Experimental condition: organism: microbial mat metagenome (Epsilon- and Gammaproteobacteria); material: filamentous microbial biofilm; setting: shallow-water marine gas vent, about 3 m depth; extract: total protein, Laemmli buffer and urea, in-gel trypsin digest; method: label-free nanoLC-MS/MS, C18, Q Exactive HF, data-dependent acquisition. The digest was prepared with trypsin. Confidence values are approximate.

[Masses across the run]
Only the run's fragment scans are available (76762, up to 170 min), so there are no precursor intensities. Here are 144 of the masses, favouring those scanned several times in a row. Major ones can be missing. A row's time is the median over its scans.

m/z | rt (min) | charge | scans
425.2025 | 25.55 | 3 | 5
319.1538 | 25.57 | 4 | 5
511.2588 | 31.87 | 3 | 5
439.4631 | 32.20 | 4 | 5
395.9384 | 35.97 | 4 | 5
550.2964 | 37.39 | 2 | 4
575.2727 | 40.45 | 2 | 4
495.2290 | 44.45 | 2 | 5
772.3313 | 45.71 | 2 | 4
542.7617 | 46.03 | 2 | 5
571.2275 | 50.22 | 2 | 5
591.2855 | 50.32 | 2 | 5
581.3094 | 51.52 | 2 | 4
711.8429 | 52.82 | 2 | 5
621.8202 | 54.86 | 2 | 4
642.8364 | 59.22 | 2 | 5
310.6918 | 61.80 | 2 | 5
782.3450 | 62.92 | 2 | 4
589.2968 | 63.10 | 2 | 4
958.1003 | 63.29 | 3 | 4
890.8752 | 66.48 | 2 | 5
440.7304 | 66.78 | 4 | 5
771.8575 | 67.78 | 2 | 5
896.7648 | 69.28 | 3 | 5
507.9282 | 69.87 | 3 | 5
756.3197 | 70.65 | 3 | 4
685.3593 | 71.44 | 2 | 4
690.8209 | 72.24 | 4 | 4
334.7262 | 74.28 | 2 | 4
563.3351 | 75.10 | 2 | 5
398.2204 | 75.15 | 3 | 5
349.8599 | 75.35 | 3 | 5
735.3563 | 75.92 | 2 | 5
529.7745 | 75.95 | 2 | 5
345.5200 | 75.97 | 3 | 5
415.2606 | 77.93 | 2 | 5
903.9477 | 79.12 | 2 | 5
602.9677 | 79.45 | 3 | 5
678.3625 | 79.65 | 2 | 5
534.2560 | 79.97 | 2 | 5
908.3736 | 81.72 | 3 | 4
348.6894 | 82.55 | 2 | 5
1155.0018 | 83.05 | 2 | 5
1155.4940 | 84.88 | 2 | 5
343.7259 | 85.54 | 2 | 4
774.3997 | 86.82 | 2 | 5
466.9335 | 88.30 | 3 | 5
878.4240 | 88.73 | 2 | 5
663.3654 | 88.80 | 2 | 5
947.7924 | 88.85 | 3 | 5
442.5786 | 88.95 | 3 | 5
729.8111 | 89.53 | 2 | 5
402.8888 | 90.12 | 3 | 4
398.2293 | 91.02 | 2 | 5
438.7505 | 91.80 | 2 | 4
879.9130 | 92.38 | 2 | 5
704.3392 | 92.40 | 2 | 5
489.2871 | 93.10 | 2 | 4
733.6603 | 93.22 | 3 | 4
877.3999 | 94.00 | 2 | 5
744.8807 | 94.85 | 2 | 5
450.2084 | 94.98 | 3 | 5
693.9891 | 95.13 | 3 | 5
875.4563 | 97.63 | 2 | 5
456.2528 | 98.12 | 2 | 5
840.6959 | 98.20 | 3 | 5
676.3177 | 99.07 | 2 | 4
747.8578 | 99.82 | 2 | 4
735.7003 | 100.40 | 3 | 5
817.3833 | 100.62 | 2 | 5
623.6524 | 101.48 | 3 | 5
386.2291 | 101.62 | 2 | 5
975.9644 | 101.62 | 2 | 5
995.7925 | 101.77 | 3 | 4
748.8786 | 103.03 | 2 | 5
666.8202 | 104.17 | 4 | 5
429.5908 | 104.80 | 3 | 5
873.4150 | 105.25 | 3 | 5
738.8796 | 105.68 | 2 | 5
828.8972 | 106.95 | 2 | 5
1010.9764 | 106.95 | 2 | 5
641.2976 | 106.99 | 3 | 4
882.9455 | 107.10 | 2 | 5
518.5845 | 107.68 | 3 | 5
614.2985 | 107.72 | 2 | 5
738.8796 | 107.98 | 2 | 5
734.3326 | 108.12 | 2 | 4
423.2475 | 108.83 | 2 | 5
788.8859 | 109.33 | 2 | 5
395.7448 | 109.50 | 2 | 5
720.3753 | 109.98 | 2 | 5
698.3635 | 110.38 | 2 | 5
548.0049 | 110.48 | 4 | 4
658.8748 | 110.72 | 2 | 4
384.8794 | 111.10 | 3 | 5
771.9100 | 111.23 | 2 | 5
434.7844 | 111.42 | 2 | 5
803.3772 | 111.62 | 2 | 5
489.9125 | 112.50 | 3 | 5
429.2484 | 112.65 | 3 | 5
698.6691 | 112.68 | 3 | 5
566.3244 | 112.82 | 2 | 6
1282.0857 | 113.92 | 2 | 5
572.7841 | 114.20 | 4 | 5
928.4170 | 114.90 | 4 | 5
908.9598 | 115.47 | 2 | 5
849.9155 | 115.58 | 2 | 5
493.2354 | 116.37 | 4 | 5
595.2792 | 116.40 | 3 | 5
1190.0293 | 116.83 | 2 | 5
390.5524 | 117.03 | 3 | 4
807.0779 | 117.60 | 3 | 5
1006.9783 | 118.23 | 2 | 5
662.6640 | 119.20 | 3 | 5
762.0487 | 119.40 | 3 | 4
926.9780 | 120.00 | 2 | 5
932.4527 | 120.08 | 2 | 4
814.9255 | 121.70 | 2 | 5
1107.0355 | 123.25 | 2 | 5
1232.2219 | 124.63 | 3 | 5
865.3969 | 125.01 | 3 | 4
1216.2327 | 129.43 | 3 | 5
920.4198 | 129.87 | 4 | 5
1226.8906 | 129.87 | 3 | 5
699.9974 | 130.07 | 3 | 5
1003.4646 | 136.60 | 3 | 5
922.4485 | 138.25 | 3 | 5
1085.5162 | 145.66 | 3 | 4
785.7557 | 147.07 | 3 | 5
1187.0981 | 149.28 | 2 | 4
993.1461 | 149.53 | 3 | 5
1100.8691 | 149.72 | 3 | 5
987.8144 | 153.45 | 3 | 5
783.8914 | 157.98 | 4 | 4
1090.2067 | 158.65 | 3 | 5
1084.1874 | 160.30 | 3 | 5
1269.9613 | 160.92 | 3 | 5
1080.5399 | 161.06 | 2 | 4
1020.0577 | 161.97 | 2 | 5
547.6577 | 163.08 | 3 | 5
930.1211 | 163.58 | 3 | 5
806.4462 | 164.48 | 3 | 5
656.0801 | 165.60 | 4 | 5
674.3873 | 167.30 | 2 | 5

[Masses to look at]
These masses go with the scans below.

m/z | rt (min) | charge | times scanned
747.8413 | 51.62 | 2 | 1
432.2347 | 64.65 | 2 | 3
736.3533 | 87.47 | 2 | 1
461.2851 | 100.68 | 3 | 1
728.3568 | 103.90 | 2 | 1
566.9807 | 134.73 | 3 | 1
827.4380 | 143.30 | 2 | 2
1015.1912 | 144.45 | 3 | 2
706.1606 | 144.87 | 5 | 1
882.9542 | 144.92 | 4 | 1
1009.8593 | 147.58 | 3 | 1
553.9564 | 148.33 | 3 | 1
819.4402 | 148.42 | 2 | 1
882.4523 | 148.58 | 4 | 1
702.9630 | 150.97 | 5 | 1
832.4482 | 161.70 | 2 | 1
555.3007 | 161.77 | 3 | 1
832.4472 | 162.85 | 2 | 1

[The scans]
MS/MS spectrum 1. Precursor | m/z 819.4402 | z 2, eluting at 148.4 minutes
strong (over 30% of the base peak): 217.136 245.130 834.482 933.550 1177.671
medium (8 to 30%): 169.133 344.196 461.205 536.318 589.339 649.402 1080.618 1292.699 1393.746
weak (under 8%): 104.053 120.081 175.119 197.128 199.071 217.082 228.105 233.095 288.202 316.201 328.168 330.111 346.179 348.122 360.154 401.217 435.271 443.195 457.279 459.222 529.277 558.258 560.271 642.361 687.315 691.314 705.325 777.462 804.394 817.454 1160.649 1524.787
Interpreted peaks:
y1 +R	175.119
y2 +I	288.202
y3 +F	435.271
y4 +T	536.318
y5 +L	649.402
y6 +Q	777.462
y7 +G	834.482
y8 +V	933.550
y9 +F	1080.618
y10 +P	1177.671
y10^2	589.339
y11 +D	1292.699
y12 +T	1393.746
y13 +M	1524.787
b2 +IM	245.130
b3 +T	346.179
b4 +D	461.205
b5 +P	558.258
b6 +F	705.325
b7 +V	804.394
y7-NH3	817.454
y10-NH3	1160.649
b3-H2O	328.168
b4-H2O	443.195
b6-H2O	687.315
a2	217.136
int TD-H2O	199.071
int TD	217.082
int MT	233.095
int MTD-H2O	330.111
int PFV	344.196
int MTD	348.122
int DPF	360.154
int PFVG	401.217
int DPFV	459.222
int PFVGQ	529.277
int PFVGQL	642.361
imm. M	104.053
imm. F	120.081
ID: IMTDPFVGQLTFIR, probability 99%

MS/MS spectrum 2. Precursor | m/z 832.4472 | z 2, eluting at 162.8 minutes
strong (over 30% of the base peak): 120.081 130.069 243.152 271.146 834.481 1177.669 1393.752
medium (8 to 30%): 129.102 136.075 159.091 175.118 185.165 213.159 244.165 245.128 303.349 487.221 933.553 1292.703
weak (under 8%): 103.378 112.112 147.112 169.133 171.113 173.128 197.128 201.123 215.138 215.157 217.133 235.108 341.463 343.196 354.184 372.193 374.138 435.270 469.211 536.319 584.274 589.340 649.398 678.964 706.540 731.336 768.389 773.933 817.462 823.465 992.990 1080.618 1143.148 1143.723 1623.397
Relative to scan 1, the neutral mass is about 26.01 Da heavier. Recurring here: scan 1's y5, y7, y8, y9, y10, y10^2, y11 and y12. Shifted by that mass: that scan's b2 to 271.146, b3 to 372.193, b4 to 487.221, b5 to 584.274, b6 to 731.336.
Interpreted peaks:
y1 +R	175.118
y3 +FI	435.270
y4 +T	536.319
y5 +L	649.398
y7 +GQ	834.481
y8 +V	933.553
y9 +F	1080.618
y10 +P	1177.669
y10^2	589.340
y11 +D	1292.703
y12 +T	1393.752
b2 +[+26.0157]-IM	271.146
b3 +T	372.193
b4 +D	487.221
b5 +P	584.274
b6 +F	731.336
y7-NH3	817.462
b3-H2O	354.184
b4-H2O	469.211
a1	112.112
a2	243.152
int LT-H2O	197.128
int LT	215.138
int PF-CO	217.133
int PF	245.128
int QLT	343.196
imm. F	120.081
ID: [+26.0157]-IMTDPFVGQLTFIR, probability 85%

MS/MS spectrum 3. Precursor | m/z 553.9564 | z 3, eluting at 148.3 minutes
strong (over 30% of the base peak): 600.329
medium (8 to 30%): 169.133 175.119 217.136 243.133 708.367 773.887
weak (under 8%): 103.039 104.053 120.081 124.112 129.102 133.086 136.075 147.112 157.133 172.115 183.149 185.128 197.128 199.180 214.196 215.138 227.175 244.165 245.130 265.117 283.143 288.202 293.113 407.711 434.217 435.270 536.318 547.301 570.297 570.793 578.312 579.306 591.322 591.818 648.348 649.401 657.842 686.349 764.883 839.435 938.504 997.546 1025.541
Relative to scan 1, this peptide measures about 21.98 Da heavier. Shared peaks include that scan's b2, y1, y2, y3, y4 and y5.
Interpreted peaks:
y1 +R	175.119
y2 +I	288.202
y3 +F	435.270
y4 +T	536.318
y5 +L	649.401
y11^2	657.842
y12^2 +T	708.367
y13^2 +M	773.887
b2 +IM	245.130
y13-H2O^2	764.883
a2	217.136
imm. M	104.053
imm. F	120.081
ID: IMTDPFVGQLTFIR plus a sodium ion in place of a proton (+21.982 Da), site not determined, probability 90%

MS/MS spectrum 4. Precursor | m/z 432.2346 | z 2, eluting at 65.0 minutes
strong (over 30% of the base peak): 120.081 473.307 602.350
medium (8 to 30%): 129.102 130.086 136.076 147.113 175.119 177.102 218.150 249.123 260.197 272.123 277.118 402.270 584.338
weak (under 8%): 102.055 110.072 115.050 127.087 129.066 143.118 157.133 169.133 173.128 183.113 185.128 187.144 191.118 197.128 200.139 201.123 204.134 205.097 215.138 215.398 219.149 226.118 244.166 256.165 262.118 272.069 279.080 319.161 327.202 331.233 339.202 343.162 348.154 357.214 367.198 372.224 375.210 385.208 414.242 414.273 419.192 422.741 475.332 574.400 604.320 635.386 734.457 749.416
Interpreted peaks:
y1 +K	147.113
y2 +A	218.150
y3 +I	331.233
y4 +A	402.270
y5 +A	473.307
y6 +E	602.350
y7 +F	749.416
y7^2	375.210
b2 +GG	115.050
b3 +F	262.118
y1-H2O	129.102
y1-NH3	130.086
y2-H2O	200.139
y2-NH3	201.123
y6-H2O	584.338
int AI-CO	157.133
int GF-CO	177.102
int AI	185.128
int GF	205.097
int FE-CO	249.123
int AAI	256.165
int EAA	272.123
int FE	277.118
int AAIA	327.202
int FEA	348.154
int EAAI	385.208
int FEAA	419.192
imm. E	102.055
imm. F	120.081
ID: GGFEAAIAK, probability 98%

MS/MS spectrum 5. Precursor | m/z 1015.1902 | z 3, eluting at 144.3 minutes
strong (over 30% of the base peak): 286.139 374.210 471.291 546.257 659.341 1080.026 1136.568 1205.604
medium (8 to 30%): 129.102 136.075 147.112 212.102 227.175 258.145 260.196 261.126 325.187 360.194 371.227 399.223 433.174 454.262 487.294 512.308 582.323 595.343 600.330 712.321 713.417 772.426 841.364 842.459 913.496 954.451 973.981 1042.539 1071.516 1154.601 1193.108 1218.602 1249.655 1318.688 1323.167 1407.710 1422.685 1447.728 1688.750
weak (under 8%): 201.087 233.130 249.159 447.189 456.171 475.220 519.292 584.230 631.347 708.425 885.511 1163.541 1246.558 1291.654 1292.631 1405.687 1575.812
Interpreted peaks:
y1 +K	147.112
y2 +L	260.196
y4 +PN	471.291
y5 +E	600.330
y6 +I	713.417
y7 +E	842.459
y8 +A	913.496
y9 +E	1042.539
y10 +Y	1205.604
y11 +I	1318.688
y12 +E	1447.728
y13 +K	1575.812
y16^2 +ENQ	973.981
y18^2 +PD	1080.026
y19^2 +L	1136.568
y20^2 +L	1193.108
y21^2 +I	1249.655
y22^2 +M[+15.9949]	1323.167
b3 +ADV	286.139
b4 +I	399.223
b5 +M[+15.9949]	546.257
b6 +I	659.341
b7 +L	772.426
b8 +L	885.511
y1-H2O	129.102
y4-NH3	454.262
y5-H2O	582.323
y18-NH3^2	1071.516
b6-CH4SO	595.343
b7-CH4SO	708.425
a3	258.145
a4	371.227
a6	631.347
int EA	201.087
int PN	212.102
int IL	227.175
int IM[+15.9949]-CO	233.130
int IM[+15.9949]	261.126
int PNL	325.187
int VIM[+15.9949]	360.194
int IM[+15.9949]I	374.210
int PDEN	456.171
int DVIM[+15.9949]	475.220
int IM[+15.9949]IL	487.294
int PDENQ	584.230
int PDENQK	712.321
imm. Y	136.075
ID: ADVIM[+15.9949]ILLPDENQKEIYEAEIEPNLK, probability 99%

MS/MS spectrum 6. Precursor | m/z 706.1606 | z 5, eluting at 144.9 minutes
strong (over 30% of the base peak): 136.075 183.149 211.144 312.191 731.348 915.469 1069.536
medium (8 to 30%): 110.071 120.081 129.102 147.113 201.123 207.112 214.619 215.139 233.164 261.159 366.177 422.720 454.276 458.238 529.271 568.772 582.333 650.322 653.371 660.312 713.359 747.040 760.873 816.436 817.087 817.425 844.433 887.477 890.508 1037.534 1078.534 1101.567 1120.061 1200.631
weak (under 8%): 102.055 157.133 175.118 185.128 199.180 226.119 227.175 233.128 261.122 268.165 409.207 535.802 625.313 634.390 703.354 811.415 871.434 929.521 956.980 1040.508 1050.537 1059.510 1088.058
Interpreted peaks:
y1 +K	147.113
y4 +GHI	454.276
y5 +Q	582.333
y6 +A	653.371
y7 +Y	816.436
y8 +I	929.521
y10 +GD	1101.567
y11 +V	1200.631
y17^2	956.980
y19^2 +PQ	1069.536
y19^3	713.359
y20^2 +T	1120.061
y20^3	747.040
y22^3 +PI	817.087
y23^3 +Y	871.434
b5	529.271
b6 +M	660.312
b7 +A	731.348
b7^2	366.177
b8 +I	844.433
b8^2	422.720
b9 +A	915.469
b9^2	458.238
b10 +Y	1078.534
y1-H2O	129.102
y19-CH4SO^2	1037.534
y20-CH4SO^2	1088.058
a7	703.354
a9	887.477
a10	1050.537
int AI-CO	157.133
int PI-CO	183.149
int AI	185.128
int PI	211.144
int IT	215.139
int PQ	226.119
int YP-CO	233.128
int YP	261.122
int PIT	312.191
imm. E	102.055
imm. H	110.071
imm. Y	136.075
y22^3 iso1	817.425
ID: RASVDMAIAYPITPQSEVM[+15.9949]HLVGDIYAQGHIK, probability 99%

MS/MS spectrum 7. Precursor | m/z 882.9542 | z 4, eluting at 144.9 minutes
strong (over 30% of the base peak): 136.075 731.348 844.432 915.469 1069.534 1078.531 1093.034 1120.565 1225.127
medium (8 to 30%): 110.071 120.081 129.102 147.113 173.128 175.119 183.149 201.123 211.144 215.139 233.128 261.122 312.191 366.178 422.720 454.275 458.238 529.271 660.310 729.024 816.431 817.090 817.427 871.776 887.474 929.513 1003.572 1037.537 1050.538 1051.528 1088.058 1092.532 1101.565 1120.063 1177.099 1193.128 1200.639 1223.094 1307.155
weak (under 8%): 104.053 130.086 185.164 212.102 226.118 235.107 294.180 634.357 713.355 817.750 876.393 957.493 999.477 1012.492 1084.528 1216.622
Interpreted peaks:
y1 +K	147.113
y4 +GHI	454.275
y7 +YAQ	816.431
y8 +I	929.513
y10 +GD	1101.565
y11 +V	1200.639
y19^2	1069.534
y19^3	713.355
y20^2 +T	1120.063
y22^2 +PI	1225.127
y22^3	817.090
b5	529.271
b6 +M	660.310
b7 +A	731.348
b7^2	366.178
b8 +I	844.432
b8^2	422.720
b9 +A	915.469
b9^2	458.238
b10 +Y	1078.531
y1-H2O	129.102
y1-NH3	130.086
y18-NH3^2	1012.492
y19-CH4SO^2	1037.537
y20-CH4SO^2	1088.058
y22-CH4SO^2	1193.128
y22-NH3^2	1216.622
a9	887.474
a10	1050.538
int PI-CO	183.149
int PI	211.144
int IT	215.139
int PQ	226.118
int YP-CO	233.128
int AY	235.107
int YP	261.122
int PIT-H2O	294.180
int PIT	312.191
imm. M	104.053
imm. H	110.071
imm. Y	136.075
y22^3 iso1	817.427
y20^2 iso1	1120.565
ID: RASVDMAIAYPITPQSEVM[+15.9949]HLVGDIYAQGHIK via the M+2 peak, probability 80%

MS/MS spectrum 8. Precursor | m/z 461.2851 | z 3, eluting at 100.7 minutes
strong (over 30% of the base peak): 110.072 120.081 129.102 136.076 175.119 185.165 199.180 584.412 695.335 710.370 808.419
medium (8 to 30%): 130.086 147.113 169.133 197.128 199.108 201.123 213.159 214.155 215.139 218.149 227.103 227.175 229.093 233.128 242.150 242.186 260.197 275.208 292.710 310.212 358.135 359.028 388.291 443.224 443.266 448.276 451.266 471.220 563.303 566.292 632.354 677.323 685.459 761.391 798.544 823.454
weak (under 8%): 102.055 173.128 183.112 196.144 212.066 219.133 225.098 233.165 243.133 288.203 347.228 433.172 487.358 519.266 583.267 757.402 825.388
Interpreted peaks:
y1 +K	147.113
y2 +K	275.208
y3 +L	388.291
y4 +V	487.358
y5 +P	584.412
y5^2	292.710
y6 +T	685.459
y7 +I	798.544
b2 +NN	229.093
b3 +E	358.135
b4 +I	471.220
y1-H2O	129.102
y1-NH3	130.086
b2-NH3	212.066
b5-H2O	566.292
a4	443.224
imm. E	102.055
ID: NNEIIITPVLKK, probability 99%

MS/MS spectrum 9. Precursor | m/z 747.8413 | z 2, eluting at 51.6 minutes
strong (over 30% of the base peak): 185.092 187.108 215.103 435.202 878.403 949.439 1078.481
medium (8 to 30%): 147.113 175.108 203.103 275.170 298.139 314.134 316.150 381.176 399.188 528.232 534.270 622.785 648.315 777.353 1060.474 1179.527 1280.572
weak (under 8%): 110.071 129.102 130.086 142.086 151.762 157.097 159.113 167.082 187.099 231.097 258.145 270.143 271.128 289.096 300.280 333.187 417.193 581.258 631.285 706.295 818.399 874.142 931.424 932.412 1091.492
Interpreted peaks:
y1 +K	147.113
y2 +Q	275.170
y3 +C[+57.0215]	435.202
y4 +V	534.270
y5 +N	648.315
y6 +E	777.353
y7 +T	878.403
y8 +A	949.439
y9 +E	1078.481
y10 +T	1179.527
y11 +T	1280.572
b2 +DV	215.103
b3 +T	316.150
b4 +T	417.193
b10	1060.474
y1-H2O	129.102
y1-NH3	130.086
y2-NH3	258.145
y5-NH3	631.285
y8-H2O	931.424
y8-NH3	932.412
y10-H2O^2	581.258
b3-H2O	298.139
b4-H2O	399.188
b5-H2O	528.232
a2	187.108
int TT-CO	175.108
int TT-H2O	185.092
int TT	203.103
int TE	231.097
int C[+57.0215]Q	289.096
ID: DVTTEATENVC[+57.0215]QK, probability 99%

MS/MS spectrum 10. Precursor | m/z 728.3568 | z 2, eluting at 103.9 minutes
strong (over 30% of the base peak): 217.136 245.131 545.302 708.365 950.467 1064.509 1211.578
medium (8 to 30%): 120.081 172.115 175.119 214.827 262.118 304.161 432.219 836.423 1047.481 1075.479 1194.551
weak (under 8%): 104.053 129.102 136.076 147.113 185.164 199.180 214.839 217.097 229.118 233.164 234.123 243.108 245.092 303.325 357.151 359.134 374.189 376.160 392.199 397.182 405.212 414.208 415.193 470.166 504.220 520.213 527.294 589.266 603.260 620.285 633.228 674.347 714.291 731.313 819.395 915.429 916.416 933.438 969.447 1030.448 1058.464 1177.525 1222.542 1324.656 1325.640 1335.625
Interpreted peaks:
y1 +R	175.119
y2 +E	304.161
y3 +Q	432.219
y4 +I	545.302
y5 +Y	708.365
y6 +Q	836.423
y7 +N	950.467
y8 +N	1064.509
y9 +F	1211.578
y10 +I	1324.656
b2 +MI	245.131
b3 +F	392.199
b5 +NN	620.285
y3-H2O	414.208
y3-NH3	415.193
y4-H2O	527.294
y6-NH3	819.395
y7-NH3	933.438
y8-NH3	1047.481
y9-NH3	1194.551
b3-H2O	374.189
b5-NH3	603.260
b6-NH3	731.313
a2	217.136
int FN-CO	234.123
int NQ	243.108
int FN	262.118
int NNQ	357.151
int FNN	376.160
int QYI	405.212
int FNNQ	504.220
int NNQY	520.213
imm. M	104.053
imm. F	120.081
imm. Y	136.076
ID: MIFNNQYIQER, probability 99%

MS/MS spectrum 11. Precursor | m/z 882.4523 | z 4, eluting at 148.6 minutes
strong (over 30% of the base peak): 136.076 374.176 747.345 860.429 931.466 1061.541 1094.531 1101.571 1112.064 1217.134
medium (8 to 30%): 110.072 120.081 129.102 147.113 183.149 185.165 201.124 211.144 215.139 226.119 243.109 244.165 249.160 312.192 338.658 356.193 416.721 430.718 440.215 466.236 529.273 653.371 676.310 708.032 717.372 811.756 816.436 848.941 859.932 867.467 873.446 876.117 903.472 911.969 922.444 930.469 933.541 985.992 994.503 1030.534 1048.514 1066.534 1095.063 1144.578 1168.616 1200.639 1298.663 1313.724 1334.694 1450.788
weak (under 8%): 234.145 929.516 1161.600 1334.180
The same neutral mass as scan 6, in a different charge state, but 4 min later. A modification may sit on another residue here, which would move the fragments between the two sites. The peaks in common include scan 6's b5, y1, y6, y7, y8, y10 and y11.
Interpreted peaks:
y1 +K	147.113
y6	653.371
y7 +Y	816.436
y8 +I	929.516
y10 +GD	1101.571
y11 +V	1200.639
y12 +L	1313.724
y13 +H	1450.788
y19^2	1061.541
y19^3	708.032
y20^2 +T	1112.064
y21^2 +I	1168.616
y22^2 +P	1217.134
y22^3	811.756
y23^2 +Y	1298.663
y24^2 +A	1334.180
b5	529.273
b6 +M[+15.9949]	676.310
b6^2	338.658
b7 +A	747.345
b7^2	374.176
b8 +I	860.429
b8^2	430.718
b9 +A	931.466
b9^2	466.236
b10 +Y	1094.531
y1-H2O	129.102
b9-CH4SO	867.467
b10-CH4SO	1030.534
a9	903.472
a10	1066.534
int PI-CO	183.149
int PI	211.144
int IT	215.139
int PQ	226.119
int PIT	312.192
imm. H	110.072
imm. Y	136.076
ID: RASVDM[+15.9949]AIAYPITPQSEVMHLVGDIYAQGHIK, probability 99%

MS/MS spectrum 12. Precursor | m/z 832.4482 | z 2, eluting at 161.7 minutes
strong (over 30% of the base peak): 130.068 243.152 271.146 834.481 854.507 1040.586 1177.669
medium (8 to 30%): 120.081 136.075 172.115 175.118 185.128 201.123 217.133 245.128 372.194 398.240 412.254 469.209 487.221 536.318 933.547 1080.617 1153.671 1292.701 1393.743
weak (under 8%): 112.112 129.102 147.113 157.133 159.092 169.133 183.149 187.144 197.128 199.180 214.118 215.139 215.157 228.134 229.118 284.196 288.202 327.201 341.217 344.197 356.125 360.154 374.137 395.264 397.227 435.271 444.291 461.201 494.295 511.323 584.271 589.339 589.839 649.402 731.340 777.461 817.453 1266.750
The same precursor as scan 2. Shared peaks include scan 2's y5, y7, y8, y9, y10, y10^2, y11 and y12.
Interpreted peaks:
y1 +R	175.118
y2 +I	288.202
y3 +F	435.271
y4 +T	536.318
y5 +L	649.402
y6 +Q	777.461
y7 +G	834.481
y8 +V	933.547
y9 +F	1080.617
y10 +P	1177.669
y10^2	589.339
y11 +D	1292.701
y12 +T	1393.743
b2 +[+26.0157]-IM	271.146
b3 +T	372.194
b4 +D	487.221
b5 +P	584.271
b6 +F	731.340
y7-NH3	817.453
b4-H2O	469.209
a1	112.112
a2	243.152
a3	344.197
int LT-CO	187.144
int LT-H2O	197.128
int LT	215.139
int PF-CO	217.133
int PF	245.128
int DPF	360.154
int VGQL	398.240
int TDPF	461.201
imm. F	120.081
y10^2 iso1	589.839
ID: [+26.0157]-IMTDPFVGQLTFIR, probability 90%

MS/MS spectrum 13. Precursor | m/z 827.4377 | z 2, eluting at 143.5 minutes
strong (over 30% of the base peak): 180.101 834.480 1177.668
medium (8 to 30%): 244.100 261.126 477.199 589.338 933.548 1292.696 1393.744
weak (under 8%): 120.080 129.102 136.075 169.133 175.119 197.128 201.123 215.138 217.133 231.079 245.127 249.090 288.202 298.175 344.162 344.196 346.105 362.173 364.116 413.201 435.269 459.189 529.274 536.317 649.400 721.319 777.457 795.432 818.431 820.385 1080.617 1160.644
Compared with scan 1, this peptide measures about 15.99 Da heavier. The peaks in common include scan 1's y6, y7, y8, y9, y10, y10^2, y11 and y12. Shifted by that mass: scan 1's b2 to 261.126, b3 to 362.173, b4 to 477.199, b6 to 721.319, b7 to 820.385.
Interpreted peaks:
y1 +R	175.119
y2 +I	288.202
y3 +F	435.269
y4 +T	536.317
y5 +L	649.400
y6 +Q	777.457
y7 +G	834.480
y8 +V	933.548
y9 +F	1080.617
y10 +P	1177.668
y10^2	589.338
y11 +D	1292.696
y12 +T	1393.744
b2 +IM[+15.9949]	261.126
b3 +T	362.173
b4 +D	477.199
b6 +PF	721.319
b7 +V	820.385
y10-NH3	1160.644
b2-CH4SO	197.128
b3-CH4SO	298.175
b3-H2O	344.162
b4-CH4SO	413.201
b4-H2O	459.189
p-CH4SO^2	795.432
p-H2O^2	818.431
int LT	215.138
int PF-CO	217.133
int M[+15.9949]T-H2O	231.079
int PF	245.127
int M[+15.9949]T	249.090
int PFV	344.196
int M[+15.9949]TD-H2O	346.105
int M[+15.9949]TD	364.116
int PFVGQ	529.274
imm. F	120.080
ID: IM[+15.9949]TDPFVGQLTFIR, probability 99%

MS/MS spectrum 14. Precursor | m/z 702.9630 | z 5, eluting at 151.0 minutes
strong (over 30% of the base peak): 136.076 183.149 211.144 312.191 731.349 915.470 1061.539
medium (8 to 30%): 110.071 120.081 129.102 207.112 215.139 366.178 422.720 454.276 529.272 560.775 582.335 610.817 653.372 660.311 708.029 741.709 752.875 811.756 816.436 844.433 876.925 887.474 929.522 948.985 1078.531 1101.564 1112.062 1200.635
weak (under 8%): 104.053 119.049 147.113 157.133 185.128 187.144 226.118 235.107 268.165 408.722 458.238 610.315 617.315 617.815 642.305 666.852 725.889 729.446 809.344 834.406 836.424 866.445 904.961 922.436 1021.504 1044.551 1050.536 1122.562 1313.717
Relative to scan 6, this peptide measures about 15.99 Da lighter. Shared peaks include scan 6's y1, y4, y5, y6, y7, y8, y10 and y11. Moved by the same mass, divided by the ion's charge: that scan's y17^2 to 948.985, y19^2 to 1061.539, y19^3 to 708.029, y20^2 to 1112.062, y20^3 to 741.709.
Interpreted peaks:
y1 +K	147.113
y4 +GHI	454.276
y5 +Q	582.335
y6 +A	653.372
y7 +Y	816.436
y7^2	408.722
y8 +I	929.522
y9 +D	1044.551
y10 +G	1101.564
y11 +V	1200.635
y12 +L	1313.717
y13^2 +H	725.889
y17^2	948.985
y19^2 +PQ	1061.539
y19^3	708.029
y20^2 +T	1112.062
y20^3	741.709
y22^3 +PI	811.756
b5	529.272
b6 +M	660.311
b7 +A	731.349
b7^2	366.178
b8 +I	844.433
b8^2	422.720
b9 +A	915.470
b9^2	458.238
b10 +Y	1078.531
y1-H2O	129.102
b6-H2O	642.305
a9	887.474
a10	1050.536
int AI-CO	157.133
int PI-CO	183.149
int AI	185.128
int IT-CO	187.144
int AY-CO	207.112
int PI	211.144
int IT	215.139
int PQ	226.118
int AY	235.107
int PIT	312.191
imm. M	104.053
imm. H	110.071
imm. Y	136.076
ID: RASVDMAIAYPITPQSEVMHLVGDIYAQGHIK, probability 99%

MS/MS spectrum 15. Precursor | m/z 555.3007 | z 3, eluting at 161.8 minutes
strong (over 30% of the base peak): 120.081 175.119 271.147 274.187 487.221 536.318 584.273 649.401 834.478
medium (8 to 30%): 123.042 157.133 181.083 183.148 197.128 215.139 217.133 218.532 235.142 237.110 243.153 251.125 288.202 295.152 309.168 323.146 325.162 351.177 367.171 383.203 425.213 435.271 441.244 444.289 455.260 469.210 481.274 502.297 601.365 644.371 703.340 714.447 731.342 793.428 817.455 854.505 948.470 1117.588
Same neutral mass as scan 2, in a different charge state. Shared peaks include that scan's b4, b5, b6, y1, y3, y4, y5 and y7.
Interpreted peaks:
y1 +R	175.119
y2 +I	288.202
y3 +F	435.271
y4 +T	536.318
y5 +L	649.401
y7 +GQ	834.478
b2 +[+26.0157]-IM	271.147
b4 +TD	487.221
b5 +P	584.273
b6 +F	731.342
y7-NH3	817.455
b4-H2O	469.210
a2	243.153
int LT-H2O	197.128
int LT	215.139
imm. F	120.081
ID: [+26.0157]-IMTDPFVGQLTFIR, probability 90%

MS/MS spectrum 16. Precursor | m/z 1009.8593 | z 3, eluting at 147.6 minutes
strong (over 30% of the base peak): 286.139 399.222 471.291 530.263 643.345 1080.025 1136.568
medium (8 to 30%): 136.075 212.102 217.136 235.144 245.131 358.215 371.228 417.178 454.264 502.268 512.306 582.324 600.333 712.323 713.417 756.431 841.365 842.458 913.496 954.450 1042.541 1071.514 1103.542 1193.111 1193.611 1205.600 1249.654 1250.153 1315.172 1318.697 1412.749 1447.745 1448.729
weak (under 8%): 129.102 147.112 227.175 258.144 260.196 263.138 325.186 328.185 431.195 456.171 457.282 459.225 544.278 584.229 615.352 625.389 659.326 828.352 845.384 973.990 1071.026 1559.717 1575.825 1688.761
Against scan 5, this peptide measures about 15.99 Da lighter. Shared peaks include scan 5's y10, y11, y13, y16^2, y18^2, y19^2, y20^2 and y21^2. Shifted by that mass, divided by the ion's charge: that scan's b5 to 530.263, b6 to 643.345, b7 to 756.431, y22^2 to 1315.172.
Interpreted peaks:
y1 +K	147.112
y2 +L	260.196
y4 +PN	471.291
y5 +E	600.333
y6 +I	713.417
y7 +E	842.458
y8 +A	913.496
y9 +E	1042.541
y10 +Y	1205.600
y11 +I	1318.697
y13 +KE	1575.825
y16^2 +ENQ	973.990
y18^2 +PD	1080.025
y19^2 +L	1136.568
y20^2 +L	1193.111
y21^2 +I	1249.654
y22^2 +M	1315.172
b3 +ADV	286.139
b4 +I	399.222
b5 +M	530.263
b6 +I	643.345
b7 +L	756.431
y1-H2O	129.102
y4-NH3	454.264
y5-H2O	582.324
y18-H2O^2	1071.026
y18-NH3^2	1071.514
a3	258.144
a4	371.228
a5	502.268
a6	615.352
int PN	212.102
int IM-CO	217.136
int IL	227.175
int IM	245.131
int PNL	325.186
int DVI	328.185
int IMI	358.215
int PDEN	456.171
int VIMI	457.282
int DVIM	459.225
int PDENQ	584.229
int PDENQK	712.323
imm. Y	136.075
y20^2 iso1	1193.611
y21^2 iso1	1250.153
ID: ADVIMILLPDENQKEIYEAEIEPNLK, probability 99%

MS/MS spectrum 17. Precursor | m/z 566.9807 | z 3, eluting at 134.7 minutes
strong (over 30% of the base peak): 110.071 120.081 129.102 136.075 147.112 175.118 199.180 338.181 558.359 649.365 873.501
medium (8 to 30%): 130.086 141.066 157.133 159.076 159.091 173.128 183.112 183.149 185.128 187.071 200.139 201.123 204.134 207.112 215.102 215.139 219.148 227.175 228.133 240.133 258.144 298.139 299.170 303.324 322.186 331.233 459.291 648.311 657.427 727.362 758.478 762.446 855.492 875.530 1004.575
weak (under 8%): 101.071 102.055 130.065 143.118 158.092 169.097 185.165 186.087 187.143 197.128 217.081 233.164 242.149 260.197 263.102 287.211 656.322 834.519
Interpreted peaks:
y1 +K	147.112
y2 +I	260.197
y3 +A	331.233
y4 +Q	459.291
y5 +V	558.359
y6 +V	657.427
y7 +T	758.478
y8 +D	873.501
b2 +II	227.175
b6	656.322
b7 +A	727.362
y1-H2O	129.102
y1-NH3	130.086
y8-H2O	855.492
a2	199.180
int IGQ	299.170
imm. Q	101.071
imm. E	102.055
ID: IIGQDEAVDTVVQAIK, probability 99%

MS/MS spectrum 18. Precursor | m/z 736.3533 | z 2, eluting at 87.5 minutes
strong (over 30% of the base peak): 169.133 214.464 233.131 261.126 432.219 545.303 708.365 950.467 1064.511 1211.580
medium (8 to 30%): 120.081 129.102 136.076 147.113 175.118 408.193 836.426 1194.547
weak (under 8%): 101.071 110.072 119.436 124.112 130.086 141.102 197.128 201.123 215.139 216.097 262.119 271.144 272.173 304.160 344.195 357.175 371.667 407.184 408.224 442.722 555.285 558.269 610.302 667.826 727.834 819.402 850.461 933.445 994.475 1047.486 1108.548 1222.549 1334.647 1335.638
Against scan 10, this peptide measures about 15.99 Da heavier. Recurring here: that scan's y2, y3, y4, y5, y6, y7, y8 and y9. Moved by the same mass: scan 10's b2 to 261.126, b3 to 408.193.
Interpreted peaks:
y1 +R	175.118
y2 +E	304.160
y3 +Q	432.219
y4 +I	545.303
y5 +Y	708.365
y6 +Q	836.426
y7 +N	950.467
y8 +N	1064.511
y9 +F	1211.580
b2 +M[+15.9949]I	261.126
b3 +F	408.193
y6-NH3	819.402
y7-NH3	933.445
y8-NH3	1047.486
y9-NH3	1194.547
b2-CH4SO	197.128
b3-CH4SO	344.195
a2	233.131
p-NH3^2	727.834
int FN	262.119
imm. Q	101.071
imm. F	120.081
imm. Y	136.076
ID: M[+15.9949]IFNNQYIQER, probability 99%

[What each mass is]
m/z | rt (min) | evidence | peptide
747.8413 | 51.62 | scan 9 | DVTTEATENVC[+57.0215]QK
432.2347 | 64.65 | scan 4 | GGFEAAIAK
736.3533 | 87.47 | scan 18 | M[+15.9949]IFNNQYIQER
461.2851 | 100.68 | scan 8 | NNEIIITPVLKK
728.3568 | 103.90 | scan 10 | MIFNNQYIQER
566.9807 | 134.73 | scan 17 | IIGQDEAVDTVVQAIK
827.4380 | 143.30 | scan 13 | IM[+15.9949]TDPFVGQLTFIR
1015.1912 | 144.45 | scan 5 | ADVIM[+15.9949]ILLPDENQKEIYEAEIEPNLK
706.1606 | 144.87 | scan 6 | RASVDMAIAYPITPQSEVM[+15.9949]HLVGDIYAQGHIK
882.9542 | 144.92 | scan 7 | RASVDMAIAYPITPQSEVM[+15.9949]HLVGDIYAQGHIK via the M+2 peak (uncertain)
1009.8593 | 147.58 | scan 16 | ADVIMILLPDENQKEIYEAEIEPNLK
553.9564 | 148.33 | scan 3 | IMTDPFVGQLTFIR + a sodium ion in place of a proton (+21.982 Da) (site open)
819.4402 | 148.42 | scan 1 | IMTDPFVGQLTFIR
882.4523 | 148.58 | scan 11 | RASVDM[+15.9949]AIAYPITPQSEVMHLVGDIYAQGHIK
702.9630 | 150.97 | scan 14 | RASVDMAIAYPITPQSEVMHLVGDIYAQGHIK
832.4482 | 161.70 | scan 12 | [+26.0157]-IMTDPFVGQLTFIR
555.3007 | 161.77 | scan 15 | [+26.0157]-IMTDPFVGQLTFIR
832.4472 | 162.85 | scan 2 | [+26.0157]-IMTDPFVGQLTFIR